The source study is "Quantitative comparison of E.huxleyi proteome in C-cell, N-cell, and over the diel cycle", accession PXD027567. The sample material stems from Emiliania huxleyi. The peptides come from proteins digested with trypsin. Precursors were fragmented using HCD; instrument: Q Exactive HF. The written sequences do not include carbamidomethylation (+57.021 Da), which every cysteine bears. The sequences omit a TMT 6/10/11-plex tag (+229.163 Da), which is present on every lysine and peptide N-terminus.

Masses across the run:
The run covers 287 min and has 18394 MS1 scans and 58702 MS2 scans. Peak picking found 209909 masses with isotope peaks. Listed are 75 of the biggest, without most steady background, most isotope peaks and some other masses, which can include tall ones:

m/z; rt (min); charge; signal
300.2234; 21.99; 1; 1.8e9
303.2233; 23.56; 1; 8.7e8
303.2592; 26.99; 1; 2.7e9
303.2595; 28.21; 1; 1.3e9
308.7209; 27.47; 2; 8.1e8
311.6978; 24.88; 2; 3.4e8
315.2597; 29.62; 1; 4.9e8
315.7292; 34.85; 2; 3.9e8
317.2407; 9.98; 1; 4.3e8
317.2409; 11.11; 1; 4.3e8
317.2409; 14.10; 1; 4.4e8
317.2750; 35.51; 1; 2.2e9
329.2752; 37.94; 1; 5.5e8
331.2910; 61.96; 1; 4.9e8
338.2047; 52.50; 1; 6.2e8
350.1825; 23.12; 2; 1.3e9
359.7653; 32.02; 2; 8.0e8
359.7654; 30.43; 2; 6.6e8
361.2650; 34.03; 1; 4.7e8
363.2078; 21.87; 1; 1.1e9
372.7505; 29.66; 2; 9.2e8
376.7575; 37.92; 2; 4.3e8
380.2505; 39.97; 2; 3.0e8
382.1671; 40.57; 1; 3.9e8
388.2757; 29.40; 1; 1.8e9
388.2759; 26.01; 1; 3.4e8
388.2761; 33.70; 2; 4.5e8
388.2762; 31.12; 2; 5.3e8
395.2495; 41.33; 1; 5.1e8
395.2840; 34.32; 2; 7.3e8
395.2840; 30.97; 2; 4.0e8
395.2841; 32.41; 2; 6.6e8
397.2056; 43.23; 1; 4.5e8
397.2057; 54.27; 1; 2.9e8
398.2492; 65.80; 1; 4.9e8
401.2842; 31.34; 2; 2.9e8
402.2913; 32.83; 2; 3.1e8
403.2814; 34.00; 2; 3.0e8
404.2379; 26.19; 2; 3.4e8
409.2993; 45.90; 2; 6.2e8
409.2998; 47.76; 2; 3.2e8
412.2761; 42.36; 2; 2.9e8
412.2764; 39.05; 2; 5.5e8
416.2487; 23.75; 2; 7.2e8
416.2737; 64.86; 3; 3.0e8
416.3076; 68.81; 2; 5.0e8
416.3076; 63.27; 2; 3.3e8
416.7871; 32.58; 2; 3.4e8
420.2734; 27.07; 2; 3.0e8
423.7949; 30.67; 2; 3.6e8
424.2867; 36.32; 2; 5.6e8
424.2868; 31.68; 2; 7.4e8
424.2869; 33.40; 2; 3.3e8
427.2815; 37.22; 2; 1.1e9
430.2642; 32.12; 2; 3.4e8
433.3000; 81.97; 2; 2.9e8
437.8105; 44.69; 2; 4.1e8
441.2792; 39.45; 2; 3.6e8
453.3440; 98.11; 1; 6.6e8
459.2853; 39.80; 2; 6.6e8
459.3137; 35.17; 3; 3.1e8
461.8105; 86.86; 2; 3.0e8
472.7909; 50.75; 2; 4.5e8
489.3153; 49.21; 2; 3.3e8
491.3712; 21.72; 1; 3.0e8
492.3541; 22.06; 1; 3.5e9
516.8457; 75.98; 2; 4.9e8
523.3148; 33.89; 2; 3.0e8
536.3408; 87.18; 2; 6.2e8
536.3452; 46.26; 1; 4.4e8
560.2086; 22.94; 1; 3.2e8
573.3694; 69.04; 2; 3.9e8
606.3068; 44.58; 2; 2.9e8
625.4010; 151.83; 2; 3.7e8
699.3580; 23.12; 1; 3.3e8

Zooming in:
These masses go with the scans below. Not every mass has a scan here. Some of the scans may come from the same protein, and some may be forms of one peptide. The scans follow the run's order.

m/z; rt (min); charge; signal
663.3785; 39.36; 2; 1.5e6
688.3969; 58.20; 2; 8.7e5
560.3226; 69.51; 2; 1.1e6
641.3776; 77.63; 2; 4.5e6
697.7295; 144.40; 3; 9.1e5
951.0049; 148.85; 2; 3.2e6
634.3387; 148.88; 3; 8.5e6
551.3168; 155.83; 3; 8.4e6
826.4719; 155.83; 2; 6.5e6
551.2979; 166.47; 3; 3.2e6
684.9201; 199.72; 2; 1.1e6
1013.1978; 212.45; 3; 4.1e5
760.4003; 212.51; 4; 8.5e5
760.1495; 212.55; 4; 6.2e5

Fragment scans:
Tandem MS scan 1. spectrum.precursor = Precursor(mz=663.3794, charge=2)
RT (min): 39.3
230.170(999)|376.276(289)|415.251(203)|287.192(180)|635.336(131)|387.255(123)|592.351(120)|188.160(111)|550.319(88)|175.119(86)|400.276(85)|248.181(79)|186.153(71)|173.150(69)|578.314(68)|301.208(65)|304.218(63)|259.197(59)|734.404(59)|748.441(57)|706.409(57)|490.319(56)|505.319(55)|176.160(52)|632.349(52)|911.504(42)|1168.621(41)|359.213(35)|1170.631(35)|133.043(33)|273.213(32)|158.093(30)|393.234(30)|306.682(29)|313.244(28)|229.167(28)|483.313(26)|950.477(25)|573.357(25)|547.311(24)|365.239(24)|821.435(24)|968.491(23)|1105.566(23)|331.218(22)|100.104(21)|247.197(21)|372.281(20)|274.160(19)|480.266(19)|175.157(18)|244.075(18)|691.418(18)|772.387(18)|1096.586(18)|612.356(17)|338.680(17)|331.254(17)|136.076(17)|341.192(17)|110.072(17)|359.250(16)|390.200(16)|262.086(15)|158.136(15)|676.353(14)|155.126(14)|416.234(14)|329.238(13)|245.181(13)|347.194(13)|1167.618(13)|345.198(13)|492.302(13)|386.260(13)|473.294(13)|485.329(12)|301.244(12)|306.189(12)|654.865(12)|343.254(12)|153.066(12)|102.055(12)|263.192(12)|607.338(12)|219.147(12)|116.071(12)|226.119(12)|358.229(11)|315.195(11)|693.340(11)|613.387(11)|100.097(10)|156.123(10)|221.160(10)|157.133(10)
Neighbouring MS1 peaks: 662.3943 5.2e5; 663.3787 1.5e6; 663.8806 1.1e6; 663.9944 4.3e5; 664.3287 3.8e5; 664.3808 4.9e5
Leading candidate: GQYGVSEK
Conf.: almost certain, 99%
Source protein: Uncharacterized protein (EHUX00137_LOCUS34890, A0A7S3TAB3)
Fragment ions: 376.276 = y1; 505.319 = y2; 592.351 = y3; 691.418 = y4; 748.441 = y5; 911.504 = y6; 287.192 = b1; 415.251 = b2; 578.314 = b3; 635.336 = b4; 734.404 = b5; 821.435 = b6; 950.477 = b7; 359.250 = y1-NH3; 259.197 = a1; 387.255 = a2; 550.319 = a3; 607.338 = a4; 706.409 = a5; 654.865 = precursor-NH3 2+; 102.055 = immonium E; 136.076 = immonium Y; 230.170 = whole tag

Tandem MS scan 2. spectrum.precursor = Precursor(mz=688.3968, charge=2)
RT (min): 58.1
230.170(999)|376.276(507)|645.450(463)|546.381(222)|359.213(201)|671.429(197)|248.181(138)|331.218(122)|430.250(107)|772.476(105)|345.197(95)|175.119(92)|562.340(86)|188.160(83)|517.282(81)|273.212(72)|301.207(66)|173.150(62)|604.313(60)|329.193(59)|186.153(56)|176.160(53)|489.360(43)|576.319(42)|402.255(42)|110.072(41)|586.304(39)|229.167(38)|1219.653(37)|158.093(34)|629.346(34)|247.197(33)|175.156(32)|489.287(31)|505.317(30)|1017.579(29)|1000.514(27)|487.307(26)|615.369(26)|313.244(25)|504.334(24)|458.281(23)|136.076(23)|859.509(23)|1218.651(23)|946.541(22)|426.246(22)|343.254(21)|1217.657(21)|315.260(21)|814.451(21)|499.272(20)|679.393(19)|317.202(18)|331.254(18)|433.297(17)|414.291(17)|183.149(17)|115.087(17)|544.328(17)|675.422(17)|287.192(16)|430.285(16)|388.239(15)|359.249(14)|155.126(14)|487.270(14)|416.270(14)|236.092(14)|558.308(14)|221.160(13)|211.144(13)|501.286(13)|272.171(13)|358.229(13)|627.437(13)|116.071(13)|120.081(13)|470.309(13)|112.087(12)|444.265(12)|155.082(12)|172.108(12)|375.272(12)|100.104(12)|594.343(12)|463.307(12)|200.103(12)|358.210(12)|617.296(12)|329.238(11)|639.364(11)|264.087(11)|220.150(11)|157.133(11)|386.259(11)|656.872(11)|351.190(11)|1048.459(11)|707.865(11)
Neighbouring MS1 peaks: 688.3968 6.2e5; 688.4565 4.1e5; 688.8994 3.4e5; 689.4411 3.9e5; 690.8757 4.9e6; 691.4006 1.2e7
Leading candidate: EASSPLGEK
Conf.: almost certain, 99%
Source protein: Calponin-homology (CH) domain-containing protein (EMIHUDRAFT_115942, R1CN06)
Fragment ions: 376.276 = y1; 505.317 = y2; 562.340 = y3; 675.422 = y4; 772.476 = y5; 859.509 = y6; 946.541 = y7; 1017.579 = y8; 359.213 = b1; 430.250 = b2; 517.282 = b3; 604.313 = b4; 814.451 = b6; 1000.514 = b8; 359.249 = y1-NH3; 487.307 = y2-H2O; 544.328 = y3-H2O; 499.272 = b3-H2O; 586.304 = b4-H2O; 331.218 = a1; 402.255 = a2; 489.287 = a3; 576.319 = a4; 679.393 = precursor-H2O 2+; 230.170 = whole tag

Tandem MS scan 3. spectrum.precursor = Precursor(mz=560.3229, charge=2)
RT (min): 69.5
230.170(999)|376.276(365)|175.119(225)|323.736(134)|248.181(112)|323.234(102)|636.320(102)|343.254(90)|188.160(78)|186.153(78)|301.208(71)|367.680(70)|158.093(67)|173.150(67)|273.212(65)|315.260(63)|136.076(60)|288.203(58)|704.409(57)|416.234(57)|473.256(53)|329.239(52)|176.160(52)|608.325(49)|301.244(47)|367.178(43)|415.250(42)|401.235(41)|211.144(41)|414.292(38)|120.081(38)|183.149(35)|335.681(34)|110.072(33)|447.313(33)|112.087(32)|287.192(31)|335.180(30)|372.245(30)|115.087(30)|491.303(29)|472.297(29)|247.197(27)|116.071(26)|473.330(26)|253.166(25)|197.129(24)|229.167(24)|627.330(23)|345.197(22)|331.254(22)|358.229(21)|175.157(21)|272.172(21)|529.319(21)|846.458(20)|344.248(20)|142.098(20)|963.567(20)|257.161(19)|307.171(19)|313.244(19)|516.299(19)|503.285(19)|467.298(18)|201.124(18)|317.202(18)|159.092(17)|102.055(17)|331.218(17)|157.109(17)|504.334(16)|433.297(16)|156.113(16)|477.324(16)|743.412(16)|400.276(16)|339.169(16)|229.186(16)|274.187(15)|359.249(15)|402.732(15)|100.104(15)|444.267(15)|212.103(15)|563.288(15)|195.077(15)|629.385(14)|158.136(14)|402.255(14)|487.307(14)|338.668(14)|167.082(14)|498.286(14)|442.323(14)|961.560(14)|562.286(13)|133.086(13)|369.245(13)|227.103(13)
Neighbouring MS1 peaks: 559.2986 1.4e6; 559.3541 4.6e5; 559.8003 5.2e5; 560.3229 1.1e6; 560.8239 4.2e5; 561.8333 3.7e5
Leading candidate: ADGYPLVR
Conf.: almost certain, 98%
Source protein: Sialate O-acetylesterase domain-containing protein (EHUX00137_LOCUS43808, A0A7S3X5C2)
Fragment ions: 175.119 = y1; 274.187 = y2; 704.409 = y6; 301.208 = b1; 416.234 = b2; 473.256 = b3; 636.320 = b4; 846.458 = b6; 157.109 = y1-H2O; 158.093 = y1-NH3; 257.161 = y2-NH3; 467.298 = y4-NH3; 273.212 = a1; 608.325 = a4; 112.087 = immonium R-NH3; 136.076 = immonium Y; 230.170 = whole tag

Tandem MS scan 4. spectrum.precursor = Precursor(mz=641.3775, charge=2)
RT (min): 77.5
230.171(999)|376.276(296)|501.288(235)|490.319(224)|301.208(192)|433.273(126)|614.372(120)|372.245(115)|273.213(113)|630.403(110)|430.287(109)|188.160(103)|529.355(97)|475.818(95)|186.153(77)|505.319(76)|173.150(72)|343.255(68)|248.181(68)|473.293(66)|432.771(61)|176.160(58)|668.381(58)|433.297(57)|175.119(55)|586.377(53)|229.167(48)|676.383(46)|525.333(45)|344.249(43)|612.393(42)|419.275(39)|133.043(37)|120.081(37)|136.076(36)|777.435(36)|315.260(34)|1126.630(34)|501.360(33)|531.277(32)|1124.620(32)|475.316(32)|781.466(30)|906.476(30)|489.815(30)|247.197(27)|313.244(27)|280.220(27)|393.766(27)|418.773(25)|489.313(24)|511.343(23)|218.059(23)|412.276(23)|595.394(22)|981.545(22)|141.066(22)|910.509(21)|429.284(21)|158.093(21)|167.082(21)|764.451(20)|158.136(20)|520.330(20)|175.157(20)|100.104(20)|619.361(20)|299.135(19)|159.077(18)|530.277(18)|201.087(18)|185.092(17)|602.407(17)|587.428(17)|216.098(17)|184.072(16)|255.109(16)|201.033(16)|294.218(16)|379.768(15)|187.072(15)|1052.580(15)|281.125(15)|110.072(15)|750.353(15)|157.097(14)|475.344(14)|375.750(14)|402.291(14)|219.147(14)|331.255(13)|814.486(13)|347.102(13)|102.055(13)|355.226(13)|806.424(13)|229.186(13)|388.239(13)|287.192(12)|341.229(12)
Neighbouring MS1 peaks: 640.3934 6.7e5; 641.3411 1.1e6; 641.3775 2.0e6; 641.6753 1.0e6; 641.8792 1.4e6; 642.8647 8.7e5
Leading candidate: AAELYEK
Conf.: almost certain, 99%
Source protein: Polyketide synthase (PKS11, R1ER06)
Fragment ions: 376.276 = y1; 505.319 = y2; 668.381 = y3; 781.466 = y4; 910.509 = y5; 981.545 = y6; 301.208 = b1; 372.245 = b2; 501.288 = b3; 614.372 = b4; 777.435 = b5; 906.476 = b6; 273.213 = a1; 344.249 = a2; 473.293 = a3; 586.377 = a4; 102.055 = immonium E; 136.076 = immonium Y; 230.171 = whole tag

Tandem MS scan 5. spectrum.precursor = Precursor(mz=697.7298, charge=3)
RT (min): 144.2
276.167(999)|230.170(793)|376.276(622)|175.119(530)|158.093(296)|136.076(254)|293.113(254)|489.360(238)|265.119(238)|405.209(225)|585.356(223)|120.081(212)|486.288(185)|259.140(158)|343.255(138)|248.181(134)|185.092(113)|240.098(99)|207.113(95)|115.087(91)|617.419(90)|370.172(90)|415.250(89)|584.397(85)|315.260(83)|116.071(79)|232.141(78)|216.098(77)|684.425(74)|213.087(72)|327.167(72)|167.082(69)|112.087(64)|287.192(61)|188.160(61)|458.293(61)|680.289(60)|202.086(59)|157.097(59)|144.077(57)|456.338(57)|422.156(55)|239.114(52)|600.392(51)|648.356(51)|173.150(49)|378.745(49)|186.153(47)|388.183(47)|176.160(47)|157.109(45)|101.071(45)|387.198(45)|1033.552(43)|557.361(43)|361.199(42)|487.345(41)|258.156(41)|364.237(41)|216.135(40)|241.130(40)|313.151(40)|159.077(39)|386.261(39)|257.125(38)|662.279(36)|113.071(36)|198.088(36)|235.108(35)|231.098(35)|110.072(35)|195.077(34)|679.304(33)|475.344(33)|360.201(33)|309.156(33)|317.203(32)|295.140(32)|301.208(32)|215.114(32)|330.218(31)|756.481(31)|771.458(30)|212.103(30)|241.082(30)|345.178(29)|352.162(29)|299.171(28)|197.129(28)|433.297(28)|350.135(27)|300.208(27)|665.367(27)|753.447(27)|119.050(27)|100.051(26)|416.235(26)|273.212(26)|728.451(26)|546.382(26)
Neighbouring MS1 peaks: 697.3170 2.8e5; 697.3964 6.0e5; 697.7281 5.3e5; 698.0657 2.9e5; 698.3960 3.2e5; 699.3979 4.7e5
Leading candidate: SPSFASQVASAAPPSVK selected as M+2
Conf.: less likely, 30%
Source protein: Sialate O-acetylesterase domain-containing protein (EHUX00137_LOCUS43808, A0A7S3X5C2), if the peptide is right
Fragment ions: 376.276 = y1; 475.344 = y2; 330.218 = y4 2+; 756.481 = y5; 378.745 = y5 2+; 317.203 = b1; 648.356 = b4; 1033.552 = b8; 386.261 = a2; 101.071 = immonium Q; 120.081 = immonium F; 230.170 = whole tag

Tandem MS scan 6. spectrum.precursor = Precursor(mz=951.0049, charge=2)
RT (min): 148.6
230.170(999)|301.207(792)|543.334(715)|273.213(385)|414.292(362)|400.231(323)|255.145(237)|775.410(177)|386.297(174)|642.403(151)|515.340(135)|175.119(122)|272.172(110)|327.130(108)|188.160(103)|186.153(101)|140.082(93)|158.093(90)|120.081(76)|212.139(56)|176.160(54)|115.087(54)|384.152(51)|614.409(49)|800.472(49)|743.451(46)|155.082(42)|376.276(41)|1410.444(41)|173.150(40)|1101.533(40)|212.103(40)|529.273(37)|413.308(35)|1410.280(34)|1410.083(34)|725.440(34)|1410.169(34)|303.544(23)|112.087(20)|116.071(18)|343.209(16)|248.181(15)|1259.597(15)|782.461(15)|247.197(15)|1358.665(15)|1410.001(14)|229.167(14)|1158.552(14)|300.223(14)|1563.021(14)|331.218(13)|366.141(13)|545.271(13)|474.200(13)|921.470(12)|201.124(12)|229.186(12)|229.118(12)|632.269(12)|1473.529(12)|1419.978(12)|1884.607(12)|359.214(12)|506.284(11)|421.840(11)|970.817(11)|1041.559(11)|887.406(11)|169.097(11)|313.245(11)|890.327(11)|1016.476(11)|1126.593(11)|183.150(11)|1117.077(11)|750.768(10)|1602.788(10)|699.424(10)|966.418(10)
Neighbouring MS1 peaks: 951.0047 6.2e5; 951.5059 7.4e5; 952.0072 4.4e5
Leading candidate: AIEVTGPGGDFVEGAPR
Conf.: almost certain, 99%
Source protein: CSD domain-containing protein (EMIHUDRAFT_447689, R1CJP1)
Fragment ions: 175.119 = y1; 272.172 = y2; 343.209 = y3; 400.231 = y4; 529.273 = y5; 775.410 = y7; 1101.533 = y11; 1158.552 = y12; 1259.597 = y13; 1358.665 = y14; 301.207 = b1; 414.292 = b2; 543.334 = b3; 642.403 = b4; 743.451 = b5; 800.472 = b6; 1126.593 = b10; 158.093 = y1-NH3; 255.145 = y2-NH3; 725.440 = b5-H2O; 782.461 = b6-H2O; 273.213 = a1; 386.297 = a2; 515.340 = a3; 614.409 = a4; 155.082 = internal GP; 169.097 = internal AP; 201.124 = internal VT; 212.103 = internal GPG; 229.118 = internal EV; 327.130 = internal PGGD; 474.200 = internal PGGDF; 112.087 = immonium R-NH3; 120.081 = immonium F; 230.170 = whole tag

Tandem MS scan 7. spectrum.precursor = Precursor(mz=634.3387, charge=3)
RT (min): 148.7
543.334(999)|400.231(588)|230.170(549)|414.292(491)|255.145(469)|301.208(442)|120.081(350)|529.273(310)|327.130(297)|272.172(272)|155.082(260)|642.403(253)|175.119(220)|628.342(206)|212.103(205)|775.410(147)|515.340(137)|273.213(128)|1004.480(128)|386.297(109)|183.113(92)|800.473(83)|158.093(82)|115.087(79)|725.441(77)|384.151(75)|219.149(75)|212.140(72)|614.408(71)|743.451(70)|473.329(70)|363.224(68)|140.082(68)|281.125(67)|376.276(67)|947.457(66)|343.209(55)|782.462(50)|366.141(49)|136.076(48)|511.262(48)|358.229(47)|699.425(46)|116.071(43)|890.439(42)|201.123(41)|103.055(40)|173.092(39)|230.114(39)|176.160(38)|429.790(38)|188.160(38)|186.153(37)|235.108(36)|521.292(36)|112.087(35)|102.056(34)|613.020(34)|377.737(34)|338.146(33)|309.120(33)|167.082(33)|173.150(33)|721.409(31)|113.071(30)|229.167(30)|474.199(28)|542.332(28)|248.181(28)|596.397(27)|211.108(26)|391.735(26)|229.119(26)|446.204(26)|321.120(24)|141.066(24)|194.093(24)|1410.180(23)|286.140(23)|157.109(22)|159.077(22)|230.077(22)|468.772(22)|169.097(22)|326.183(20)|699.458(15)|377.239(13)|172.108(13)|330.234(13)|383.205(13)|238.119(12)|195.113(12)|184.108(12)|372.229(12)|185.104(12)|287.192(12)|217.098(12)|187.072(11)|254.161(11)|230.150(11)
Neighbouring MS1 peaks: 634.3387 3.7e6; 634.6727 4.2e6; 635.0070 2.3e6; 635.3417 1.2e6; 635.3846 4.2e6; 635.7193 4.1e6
The same neutral mass as scan 6, in a different charge state and at about the same time. Recurring here: that scan's b5, b6, y1, y2, y3, y4, y5 and y7.
Leading candidate: AIEVTGPGGDFVEGAPR
Conf.: almost certain, 99%
Source protein: CSD domain-containing protein (EMIHUDRAFT_447689, R1CJP1)
Fragment ions: 175.119 = y1; 272.172 = y2; 343.209 = y3; 172.108 = y3 2+; 400.231 = y4; 529.273 = y5; 628.342 = y6; 775.410 = y7; 890.439 = y8; 947.457 = y9; 1004.480 = y10; 301.208 = b1; 414.292 = b2; 543.334 = b3; 642.403 = b4; 743.451 = b5; 800.473 = b6; 157.109 = y1-H2O; 158.093 = y1-NH3; 254.161 = y2-H2O; 255.145 = y2-NH3; 326.183 = y3-NH3; 383.205 = y4-NH3; 511.262 = y5-H2O; 725.441 = b5-H2O; 782.462 = b6-H2O; 273.213 = a1; 386.297 = a2; 515.340 = a3; 614.408 = a4; 141.066 = internal TG-H2O; 155.082 = internal GP; 159.077 = internal TG; 169.097 = internal AP; 183.113 = internal VT-H2O; 187.072 = internal EG; 201.123 = internal VT; 211.108 = internal EV-H2O; 212.103 = internal GPG; 229.119 = internal EV; 230.077 = internal GGD; 286.140 = internal VEG; 327.130 = internal PGGD; 474.199 = internal PGGDF; 102.056 = immonium E; 112.087 = immonium R-NH3; 120.081 = immonium F; 230.170 = whole tag

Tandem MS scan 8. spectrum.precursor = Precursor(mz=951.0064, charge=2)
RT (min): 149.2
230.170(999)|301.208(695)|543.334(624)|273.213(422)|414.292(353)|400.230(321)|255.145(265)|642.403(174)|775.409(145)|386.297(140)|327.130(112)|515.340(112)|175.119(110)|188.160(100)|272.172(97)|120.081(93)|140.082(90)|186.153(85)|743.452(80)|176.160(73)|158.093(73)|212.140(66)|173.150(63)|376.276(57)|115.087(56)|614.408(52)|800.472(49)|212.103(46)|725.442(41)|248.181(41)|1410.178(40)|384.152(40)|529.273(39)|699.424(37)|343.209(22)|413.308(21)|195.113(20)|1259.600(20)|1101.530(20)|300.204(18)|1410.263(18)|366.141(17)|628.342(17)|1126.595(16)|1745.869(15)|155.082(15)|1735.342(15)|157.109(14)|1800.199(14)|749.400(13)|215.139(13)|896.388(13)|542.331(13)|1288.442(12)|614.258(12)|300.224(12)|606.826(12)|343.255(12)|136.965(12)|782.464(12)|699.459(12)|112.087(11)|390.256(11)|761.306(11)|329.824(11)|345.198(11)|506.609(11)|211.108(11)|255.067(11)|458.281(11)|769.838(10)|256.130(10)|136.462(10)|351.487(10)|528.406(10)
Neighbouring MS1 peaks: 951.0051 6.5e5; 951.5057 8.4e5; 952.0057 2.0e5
The same precursor as scan 6. The peaks in common include that scan's y1, y2, y3, y4, y5, y7, y11 and y13.
Leading candidate: AIEVTGPGGDFVEGAPR
Conf.: almost certain, 99%
Source protein: CSD domain-containing protein (EMIHUDRAFT_447689, R1CJP1)
Fragment ions: 175.119 = y1; 272.172 = y2; 343.209 = y3; 400.230 = y4; 529.273 = y5; 628.342 = y6; 775.409 = y7; 1101.530 = y11; 1259.600 = y13; 301.208 = b1; 414.292 = b2; 543.334 = b3; 642.403 = b4; 743.452 = b5; 800.472 = b6; 1126.595 = b10; 157.109 = y1-H2O; 158.093 = y1-NH3; 255.145 = y2-NH3; 725.442 = b5-H2O; 782.464 = b6-H2O; 273.213 = a1; 386.297 = a2; 515.340 = a3; 614.408 = a4; 155.082 = internal GP; 212.103 = internal GPG; 256.130 = internal TGP; 327.130 = internal PGGD; 112.087 = immonium R-NH3; 120.081 = immonium F; 230.170 = whole tag

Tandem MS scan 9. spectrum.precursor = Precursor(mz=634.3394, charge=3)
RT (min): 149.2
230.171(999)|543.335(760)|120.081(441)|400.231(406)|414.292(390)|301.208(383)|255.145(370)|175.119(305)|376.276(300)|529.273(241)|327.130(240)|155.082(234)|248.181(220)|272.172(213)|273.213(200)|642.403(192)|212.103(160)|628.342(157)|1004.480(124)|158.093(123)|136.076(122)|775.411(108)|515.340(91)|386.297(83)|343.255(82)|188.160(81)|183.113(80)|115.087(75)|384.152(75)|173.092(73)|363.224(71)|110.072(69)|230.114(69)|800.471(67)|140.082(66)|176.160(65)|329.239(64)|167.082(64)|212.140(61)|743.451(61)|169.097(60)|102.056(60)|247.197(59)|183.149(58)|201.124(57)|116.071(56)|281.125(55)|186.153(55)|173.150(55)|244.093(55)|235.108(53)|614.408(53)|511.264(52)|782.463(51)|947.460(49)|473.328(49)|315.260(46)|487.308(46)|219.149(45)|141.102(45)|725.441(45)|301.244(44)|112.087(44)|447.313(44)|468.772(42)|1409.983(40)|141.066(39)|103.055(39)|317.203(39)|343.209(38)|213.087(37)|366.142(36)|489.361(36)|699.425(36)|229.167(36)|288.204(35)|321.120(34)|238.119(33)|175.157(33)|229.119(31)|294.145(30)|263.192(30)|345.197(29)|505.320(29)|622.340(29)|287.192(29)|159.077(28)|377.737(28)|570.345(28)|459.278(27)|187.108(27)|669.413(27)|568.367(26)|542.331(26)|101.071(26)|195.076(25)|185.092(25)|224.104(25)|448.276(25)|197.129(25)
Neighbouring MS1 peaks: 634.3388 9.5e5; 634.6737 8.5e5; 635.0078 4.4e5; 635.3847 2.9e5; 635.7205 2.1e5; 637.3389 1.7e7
Same neutral mass as scan 6, at another charge. The peaks in common include that scan's b5, b6, y1, y2, y3, y4, y5 and y7.
Leading candidate: AIEVTGPGGDFVEGAPR
Conf.: almost certain, 99%
Source protein: CSD domain-containing protein (EMIHUDRAFT_447689, R1CJP1)
Fragment ions: 175.119 = y1; 272.172 = y2; 343.209 = y3; 400.231 = y4; 529.273 = y5; 628.342 = y6; 775.411 = y7; 947.460 = y9; 1004.480 = y10; 301.208 = b1; 414.292 = b2; 543.335 = b3; 642.403 = b4; 743.451 = b5; 800.471 = b6; 158.093 = y1-NH3; 255.145 = y2-NH3; 511.264 = y5-H2O; 725.441 = b5-H2O; 782.463 = b6-H2O; 273.213 = a1; 386.297 = a2; 515.340 = a3; 614.408 = a4; 141.066 = internal TG-H2O; 141.102 = internal AP-CO; 155.082 = internal GP; 159.077 = internal TG; 169.097 = internal AP; 183.113 = internal VT-H2O; 201.124 = internal VT; 212.103 = internal GPG; 229.119 = internal EV; 327.130 = internal PGGD; 102.056 = immonium E; 112.087 = immonium R-NH3; 120.081 = immonium F; 230.171 = whole tag

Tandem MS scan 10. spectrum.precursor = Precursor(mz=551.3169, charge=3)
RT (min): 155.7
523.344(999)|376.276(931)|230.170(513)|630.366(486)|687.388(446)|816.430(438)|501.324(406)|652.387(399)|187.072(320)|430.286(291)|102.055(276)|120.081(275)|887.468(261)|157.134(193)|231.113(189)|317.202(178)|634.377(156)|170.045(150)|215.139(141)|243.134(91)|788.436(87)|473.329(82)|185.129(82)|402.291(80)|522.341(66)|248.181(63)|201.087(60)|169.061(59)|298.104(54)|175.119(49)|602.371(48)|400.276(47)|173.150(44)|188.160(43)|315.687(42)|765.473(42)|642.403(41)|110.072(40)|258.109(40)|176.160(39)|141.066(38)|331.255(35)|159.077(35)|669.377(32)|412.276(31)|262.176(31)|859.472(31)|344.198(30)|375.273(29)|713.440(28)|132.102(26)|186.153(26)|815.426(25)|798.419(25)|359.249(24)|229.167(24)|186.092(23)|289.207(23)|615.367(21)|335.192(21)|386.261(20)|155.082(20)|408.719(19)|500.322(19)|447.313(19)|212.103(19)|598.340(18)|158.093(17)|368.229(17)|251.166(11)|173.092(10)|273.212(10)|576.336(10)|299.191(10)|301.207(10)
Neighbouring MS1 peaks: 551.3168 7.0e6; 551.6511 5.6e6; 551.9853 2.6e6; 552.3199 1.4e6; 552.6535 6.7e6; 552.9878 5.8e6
Leading candidate: SLAEGEALEFK
Conf.: almost certain, 99%
Source protein: CSD domain-containing protein (EMIHUDRAFT_447689, R1CJP1)
Fragment ions: 376.276 = y1; 523.344 = y2; 262.176 = y2 2+; 652.387 = y3; 765.473 = y4; 317.202 = b1; 430.286 = b2; 501.324 = b3; 630.366 = b4; 687.388 = b5; 816.430 = b6; 887.468 = b7; 359.249 = y1-NH3; 634.377 = y3-H2O; 412.276 = b2-H2O; 669.377 = b5-H2O; 798.419 = b6-H2O; 289.207 = a1; 402.291 = a2; 473.329 = a3; 602.371 = a4; 788.436 = a6; 859.472 = a7; 157.134 = internal LA-CO; 159.077 = internal EG-CO; 169.061 = internal EG-H2O; 173.092 = internal AE-CO; 185.129 = internal LA; 187.072 = internal EG; 201.087 = internal AE; 215.139 = internal LE-CO; 243.134 = internal LE; 258.109 = internal AEG; 102.055 = immonium E; 120.081 = immonium F; 230.170 = whole tag

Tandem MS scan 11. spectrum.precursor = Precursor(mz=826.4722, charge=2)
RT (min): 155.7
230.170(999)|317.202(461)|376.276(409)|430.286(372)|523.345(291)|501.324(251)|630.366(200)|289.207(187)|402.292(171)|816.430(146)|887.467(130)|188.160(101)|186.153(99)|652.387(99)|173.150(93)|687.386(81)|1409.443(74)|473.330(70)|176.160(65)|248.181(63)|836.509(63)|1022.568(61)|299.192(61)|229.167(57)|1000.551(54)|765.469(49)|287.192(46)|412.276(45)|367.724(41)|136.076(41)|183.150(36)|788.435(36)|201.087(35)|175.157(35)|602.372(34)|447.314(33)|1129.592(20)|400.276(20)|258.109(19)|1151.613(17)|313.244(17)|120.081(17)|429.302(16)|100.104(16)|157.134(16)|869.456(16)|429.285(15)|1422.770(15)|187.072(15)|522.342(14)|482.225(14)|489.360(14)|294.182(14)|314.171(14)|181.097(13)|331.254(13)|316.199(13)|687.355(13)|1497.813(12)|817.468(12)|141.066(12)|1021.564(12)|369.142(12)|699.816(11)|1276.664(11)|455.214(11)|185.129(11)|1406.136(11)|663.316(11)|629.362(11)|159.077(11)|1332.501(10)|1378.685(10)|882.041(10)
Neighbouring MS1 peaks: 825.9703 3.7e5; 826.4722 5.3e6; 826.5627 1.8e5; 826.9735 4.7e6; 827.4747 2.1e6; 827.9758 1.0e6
The same neutral mass as scan 10, in a different charge state and at about the same time. The peaks in common include that scan's b4, b5, b6, b7, y1, y2, y3 and y4.
Leading candidate: SLAEGEALEFK
Conf.: almost certain, 99%
Source protein: CSD domain-containing protein (EMIHUDRAFT_447689, R1CJP1)
Fragment ions: 376.276 = y1; 523.345 = y2; 652.387 = y3; 765.469 = y4; 836.509 = y5; 1022.568 = y7; 1151.613 = y8; 317.202 = b1; 430.286 = b2; 501.324 = b3; 630.366 = b4; 687.386 = b5; 816.430 = b6; 887.467 = b7; 1000.551 = b8; 1129.592 = b9; 1276.664 = b10; 412.276 = b2-H2O; 869.456 = b7-H2O; 289.207 = a1; 402.292 = a2; 473.330 = a3; 602.372 = a4; 788.435 = a6; 817.468 = precursor-H2O 2+; 157.134 = internal LA-CO; 159.077 = internal EG-CO; 185.129 = internal LA; 187.072 = internal EG; 201.087 = internal AE; 258.109 = internal AEG; 314.171 = internal LAE; 120.081 = immonium F; 230.170 = whole tag

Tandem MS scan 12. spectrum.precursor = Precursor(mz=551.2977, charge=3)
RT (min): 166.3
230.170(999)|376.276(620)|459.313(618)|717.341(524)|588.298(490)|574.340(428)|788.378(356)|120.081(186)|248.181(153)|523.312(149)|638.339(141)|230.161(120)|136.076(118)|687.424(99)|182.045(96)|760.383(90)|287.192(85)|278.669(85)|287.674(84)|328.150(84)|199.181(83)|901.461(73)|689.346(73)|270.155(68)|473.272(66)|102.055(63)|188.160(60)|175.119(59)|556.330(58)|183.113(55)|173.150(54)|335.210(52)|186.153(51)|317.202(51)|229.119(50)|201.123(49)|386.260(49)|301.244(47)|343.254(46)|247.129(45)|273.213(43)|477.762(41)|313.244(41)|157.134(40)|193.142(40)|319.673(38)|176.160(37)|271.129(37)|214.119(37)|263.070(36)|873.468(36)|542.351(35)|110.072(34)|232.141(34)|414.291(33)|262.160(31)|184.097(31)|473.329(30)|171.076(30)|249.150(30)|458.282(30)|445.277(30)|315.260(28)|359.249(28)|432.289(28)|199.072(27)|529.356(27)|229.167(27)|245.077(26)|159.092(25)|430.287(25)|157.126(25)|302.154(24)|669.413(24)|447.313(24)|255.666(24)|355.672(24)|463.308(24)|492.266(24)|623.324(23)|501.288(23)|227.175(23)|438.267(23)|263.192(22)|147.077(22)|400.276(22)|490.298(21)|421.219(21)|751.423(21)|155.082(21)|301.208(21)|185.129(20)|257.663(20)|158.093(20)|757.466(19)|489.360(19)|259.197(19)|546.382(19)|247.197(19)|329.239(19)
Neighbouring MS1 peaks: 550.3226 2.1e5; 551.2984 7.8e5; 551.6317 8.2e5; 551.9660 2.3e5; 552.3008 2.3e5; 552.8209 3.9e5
Leading candidate: unidentified

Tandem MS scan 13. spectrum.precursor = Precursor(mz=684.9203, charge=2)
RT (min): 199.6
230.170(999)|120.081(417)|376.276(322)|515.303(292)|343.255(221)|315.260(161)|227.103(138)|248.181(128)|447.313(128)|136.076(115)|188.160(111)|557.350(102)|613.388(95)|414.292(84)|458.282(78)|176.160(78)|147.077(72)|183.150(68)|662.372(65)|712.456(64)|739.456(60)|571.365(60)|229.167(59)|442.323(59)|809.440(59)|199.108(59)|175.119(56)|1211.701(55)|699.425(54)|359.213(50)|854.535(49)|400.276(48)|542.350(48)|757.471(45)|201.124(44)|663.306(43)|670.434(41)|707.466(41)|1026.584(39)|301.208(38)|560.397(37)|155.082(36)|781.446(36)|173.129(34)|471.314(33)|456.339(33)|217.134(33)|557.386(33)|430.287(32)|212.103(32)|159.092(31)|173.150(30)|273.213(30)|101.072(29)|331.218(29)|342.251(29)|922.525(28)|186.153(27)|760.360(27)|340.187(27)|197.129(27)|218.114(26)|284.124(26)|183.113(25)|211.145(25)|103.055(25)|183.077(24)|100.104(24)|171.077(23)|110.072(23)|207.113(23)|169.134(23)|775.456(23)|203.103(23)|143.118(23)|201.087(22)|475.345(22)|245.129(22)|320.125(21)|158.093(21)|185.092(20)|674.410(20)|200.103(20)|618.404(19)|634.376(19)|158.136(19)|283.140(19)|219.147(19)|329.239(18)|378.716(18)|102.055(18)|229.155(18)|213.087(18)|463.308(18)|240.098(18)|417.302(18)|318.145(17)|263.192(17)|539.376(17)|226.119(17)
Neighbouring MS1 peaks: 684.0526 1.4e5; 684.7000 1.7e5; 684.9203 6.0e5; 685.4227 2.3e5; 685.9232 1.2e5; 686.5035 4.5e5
Leading candidate: IGDFFLAK
Conf.: almost certain, 99%
Source protein: PAS domain-containing protein (EMIHUDRAFT_458150, R1CIY6)
Fragment ions: 376.276 = y1; 447.313 = y2; 560.397 = y3; 707.466 = y4; 854.535 = y5; 1026.584 = y7; 343.255 = b1; 400.276 = b2; 515.303 = b3; 662.372 = b4; 809.440 = b5; 922.525 = b6; 430.287 = y2-NH3; 315.260 = a1; 634.376 = a4; 781.446 = a5; 320.125 = internal GDF; 120.081 = immonium F; 230.170 = whole tag

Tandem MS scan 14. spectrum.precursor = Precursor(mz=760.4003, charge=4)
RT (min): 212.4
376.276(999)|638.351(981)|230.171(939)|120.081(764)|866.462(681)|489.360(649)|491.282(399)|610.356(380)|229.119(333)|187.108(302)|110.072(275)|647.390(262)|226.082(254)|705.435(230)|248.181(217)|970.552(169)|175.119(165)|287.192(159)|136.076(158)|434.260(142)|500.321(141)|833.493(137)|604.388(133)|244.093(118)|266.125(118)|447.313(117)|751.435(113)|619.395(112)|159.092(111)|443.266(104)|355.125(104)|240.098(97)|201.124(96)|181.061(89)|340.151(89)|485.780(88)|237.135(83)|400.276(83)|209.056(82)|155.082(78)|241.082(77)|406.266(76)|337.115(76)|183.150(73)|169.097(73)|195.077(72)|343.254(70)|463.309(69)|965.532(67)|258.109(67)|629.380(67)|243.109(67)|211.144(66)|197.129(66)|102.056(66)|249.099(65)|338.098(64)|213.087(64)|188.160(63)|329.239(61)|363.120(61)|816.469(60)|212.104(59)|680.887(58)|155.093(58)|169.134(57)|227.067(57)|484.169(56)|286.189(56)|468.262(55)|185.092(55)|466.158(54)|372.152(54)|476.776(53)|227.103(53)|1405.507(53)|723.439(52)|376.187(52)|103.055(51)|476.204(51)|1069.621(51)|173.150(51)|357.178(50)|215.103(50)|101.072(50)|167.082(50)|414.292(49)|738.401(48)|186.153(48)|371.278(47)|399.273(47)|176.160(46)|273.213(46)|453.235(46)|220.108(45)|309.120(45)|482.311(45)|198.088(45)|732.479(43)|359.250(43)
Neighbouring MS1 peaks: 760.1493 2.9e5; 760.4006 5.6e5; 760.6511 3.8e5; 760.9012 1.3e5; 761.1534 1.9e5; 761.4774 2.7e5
Leading candidate: GFGFIDVENQEQDLFVHQTDIK selected as M+1
Conf.: almost certain, 99%
Source protein: CSD domain-containing protein (EMIHUDRAFT_447689, R1CJP1)
Fragment ions: 376.276 = y1; 489.360 = y2; 604.388 = y3; 705.435 = y4; 833.493 = y5; 970.552 = y6; 485.780 = y6 2+; 1069.621 = y7; 287.192 = b1; 434.260 = b2; 491.282 = b3; 638.351 = b4; 751.435 = b5; 866.462 = b6; 965.532 = b7; 359.250 = y1-NH3; 816.469 = y5-NH3; 476.776 = y6-H2O 2+; 406.266 = a2; 610.356 = a4; 723.439 = a5; 187.108 = internal DV-CO; 201.124 = internal ID-CO; 215.103 = internal DV; 226.082 = internal EN-H2O; 229.119 = internal ID; 237.135 = internal VH; 240.098 = internal QE-H2O; 243.109 = internal NQ; 244.093 = internal EN; 258.109 = internal QE; 266.125 = internal HQ; 357.178 = internal QDL; 372.152 = internal ENQ; 376.187 = internal FID; 101.072 = immonium Q; 102.056 = immonium E; 110.072 = immonium H; 120.081 = immonium F; 230.171 = whole tag

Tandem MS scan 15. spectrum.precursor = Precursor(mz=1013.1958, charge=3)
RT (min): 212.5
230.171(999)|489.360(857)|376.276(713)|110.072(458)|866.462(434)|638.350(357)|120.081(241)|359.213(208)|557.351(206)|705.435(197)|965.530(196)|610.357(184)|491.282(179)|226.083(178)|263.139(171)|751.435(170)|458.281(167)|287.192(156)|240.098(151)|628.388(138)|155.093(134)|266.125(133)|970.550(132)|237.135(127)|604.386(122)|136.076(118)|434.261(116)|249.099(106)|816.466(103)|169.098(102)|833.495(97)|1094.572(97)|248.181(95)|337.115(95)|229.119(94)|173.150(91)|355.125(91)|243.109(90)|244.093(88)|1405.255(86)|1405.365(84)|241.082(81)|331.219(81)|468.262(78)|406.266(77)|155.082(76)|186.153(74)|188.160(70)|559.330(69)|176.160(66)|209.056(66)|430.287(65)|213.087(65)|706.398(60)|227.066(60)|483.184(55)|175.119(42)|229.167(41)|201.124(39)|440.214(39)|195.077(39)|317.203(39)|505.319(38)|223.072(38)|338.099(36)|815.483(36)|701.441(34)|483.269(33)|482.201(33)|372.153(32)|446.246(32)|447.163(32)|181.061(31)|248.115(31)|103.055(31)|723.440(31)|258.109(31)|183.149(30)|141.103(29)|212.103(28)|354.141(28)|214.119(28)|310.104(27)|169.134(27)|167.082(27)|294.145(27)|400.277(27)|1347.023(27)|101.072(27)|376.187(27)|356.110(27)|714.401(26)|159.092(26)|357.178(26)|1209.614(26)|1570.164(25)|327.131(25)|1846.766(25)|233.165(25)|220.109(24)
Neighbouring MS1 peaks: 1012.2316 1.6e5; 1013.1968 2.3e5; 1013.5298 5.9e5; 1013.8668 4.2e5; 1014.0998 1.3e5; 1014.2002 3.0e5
Leading candidate: GFGFIDVENQEQDLFVHQTDIK
Conf.: almost certain, 99%
Source protein: CSD domain-containing protein (EMIHUDRAFT_447689, R1CJP1)
Fragment ions: 376.276 = y1; 489.360 = y2; 604.386 = y3; 705.435 = y4; 833.495 = y5; 970.550 = y6; 287.192 = b1; 434.261 = b2; 491.282 = b3; 638.350 = b4; 751.435 = b5; 866.462 = b6; 965.530 = b7; 1094.572 = b8; 815.483 = y5-H2O; 816.466 = y5-NH3; 406.266 = a2; 610.357 = a4; 723.440 = a5; 201.124 = internal ID-CO; 226.083 = internal EN-H2O; 229.119 = internal ID; 237.135 = internal VH; 240.098 = internal QE-H2O; 243.109 = internal NQ; 244.093 = internal EN; 258.109 = internal QE; 266.125 = internal HQ; 354.141 = internal ENQ-H2O; 357.178 = internal QDL; 372.153 = internal ENQ; 376.187 = internal FID; 482.201 = internal HQTD; 101.072 = immonium Q; 110.072 = immonium H; 120.081 = immonium F; 230.171 = whole tag

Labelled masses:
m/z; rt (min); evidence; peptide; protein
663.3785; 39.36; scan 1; GQYGVSEK; Uncharacterized protein (A0A7S3TAB3)
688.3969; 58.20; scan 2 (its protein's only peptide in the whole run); EASSPLGEK; Calponin-homology (CH) domain-containing protein (R1CN06) (rests on one peptide)
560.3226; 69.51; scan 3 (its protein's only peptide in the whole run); ADGYPLVR; Sialate O-acetylesterase domain-containing protein (A0A7S3X5C2) (rests on one peptide)
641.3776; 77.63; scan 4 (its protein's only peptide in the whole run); AAELYEK; PKS11 (rests on one peptide)
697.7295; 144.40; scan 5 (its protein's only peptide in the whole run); SPSFASQVASAAPPSVK selected as M+2 (only a guess); Sialate O-acetylesterase domain-containing protein (A0A7S3X5C2), if the peptide is right (rests on one peptide)
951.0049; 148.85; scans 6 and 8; AIEVTGPGGDFVEGAPR; CSD domain-containing protein (R1CJP1)
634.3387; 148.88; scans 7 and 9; AIEVTGPGGDFVEGAPR; CSD domain-containing protein (R1CJP1)
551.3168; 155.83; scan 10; SLAEGEALEFK; CSD domain-containing protein (R1CJP1)
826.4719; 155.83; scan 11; SLAEGEALEFK; CSD domain-containing protein (R1CJP1)
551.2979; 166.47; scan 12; no label; -
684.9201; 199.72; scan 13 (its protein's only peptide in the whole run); IGDFFLAK; PAS domain-containing protein (R1CIY6) (rests on one peptide)
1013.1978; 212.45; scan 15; GFGFIDVENQEQDLFVHQTDIK; CSD domain-containing protein (R1CJP1)
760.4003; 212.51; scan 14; GFGFIDVENQEQDLFVHQTDIK selected as M+1; CSD domain-containing protein (R1CJP1)
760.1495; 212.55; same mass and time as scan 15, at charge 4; GFGFIDVENQEQDLFVHQTDIK; CSD domain-containing protein (R1CJP1)

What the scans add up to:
- Scans 6, 7, 8, 9, 10, 11, 14 and 15: 3 peptides of CSD domain-containing protein (EMIHUDRAFT_447689, R1CJP1). These scans cover residues 44-65, 71-81 and 93-109 of its 118 residues.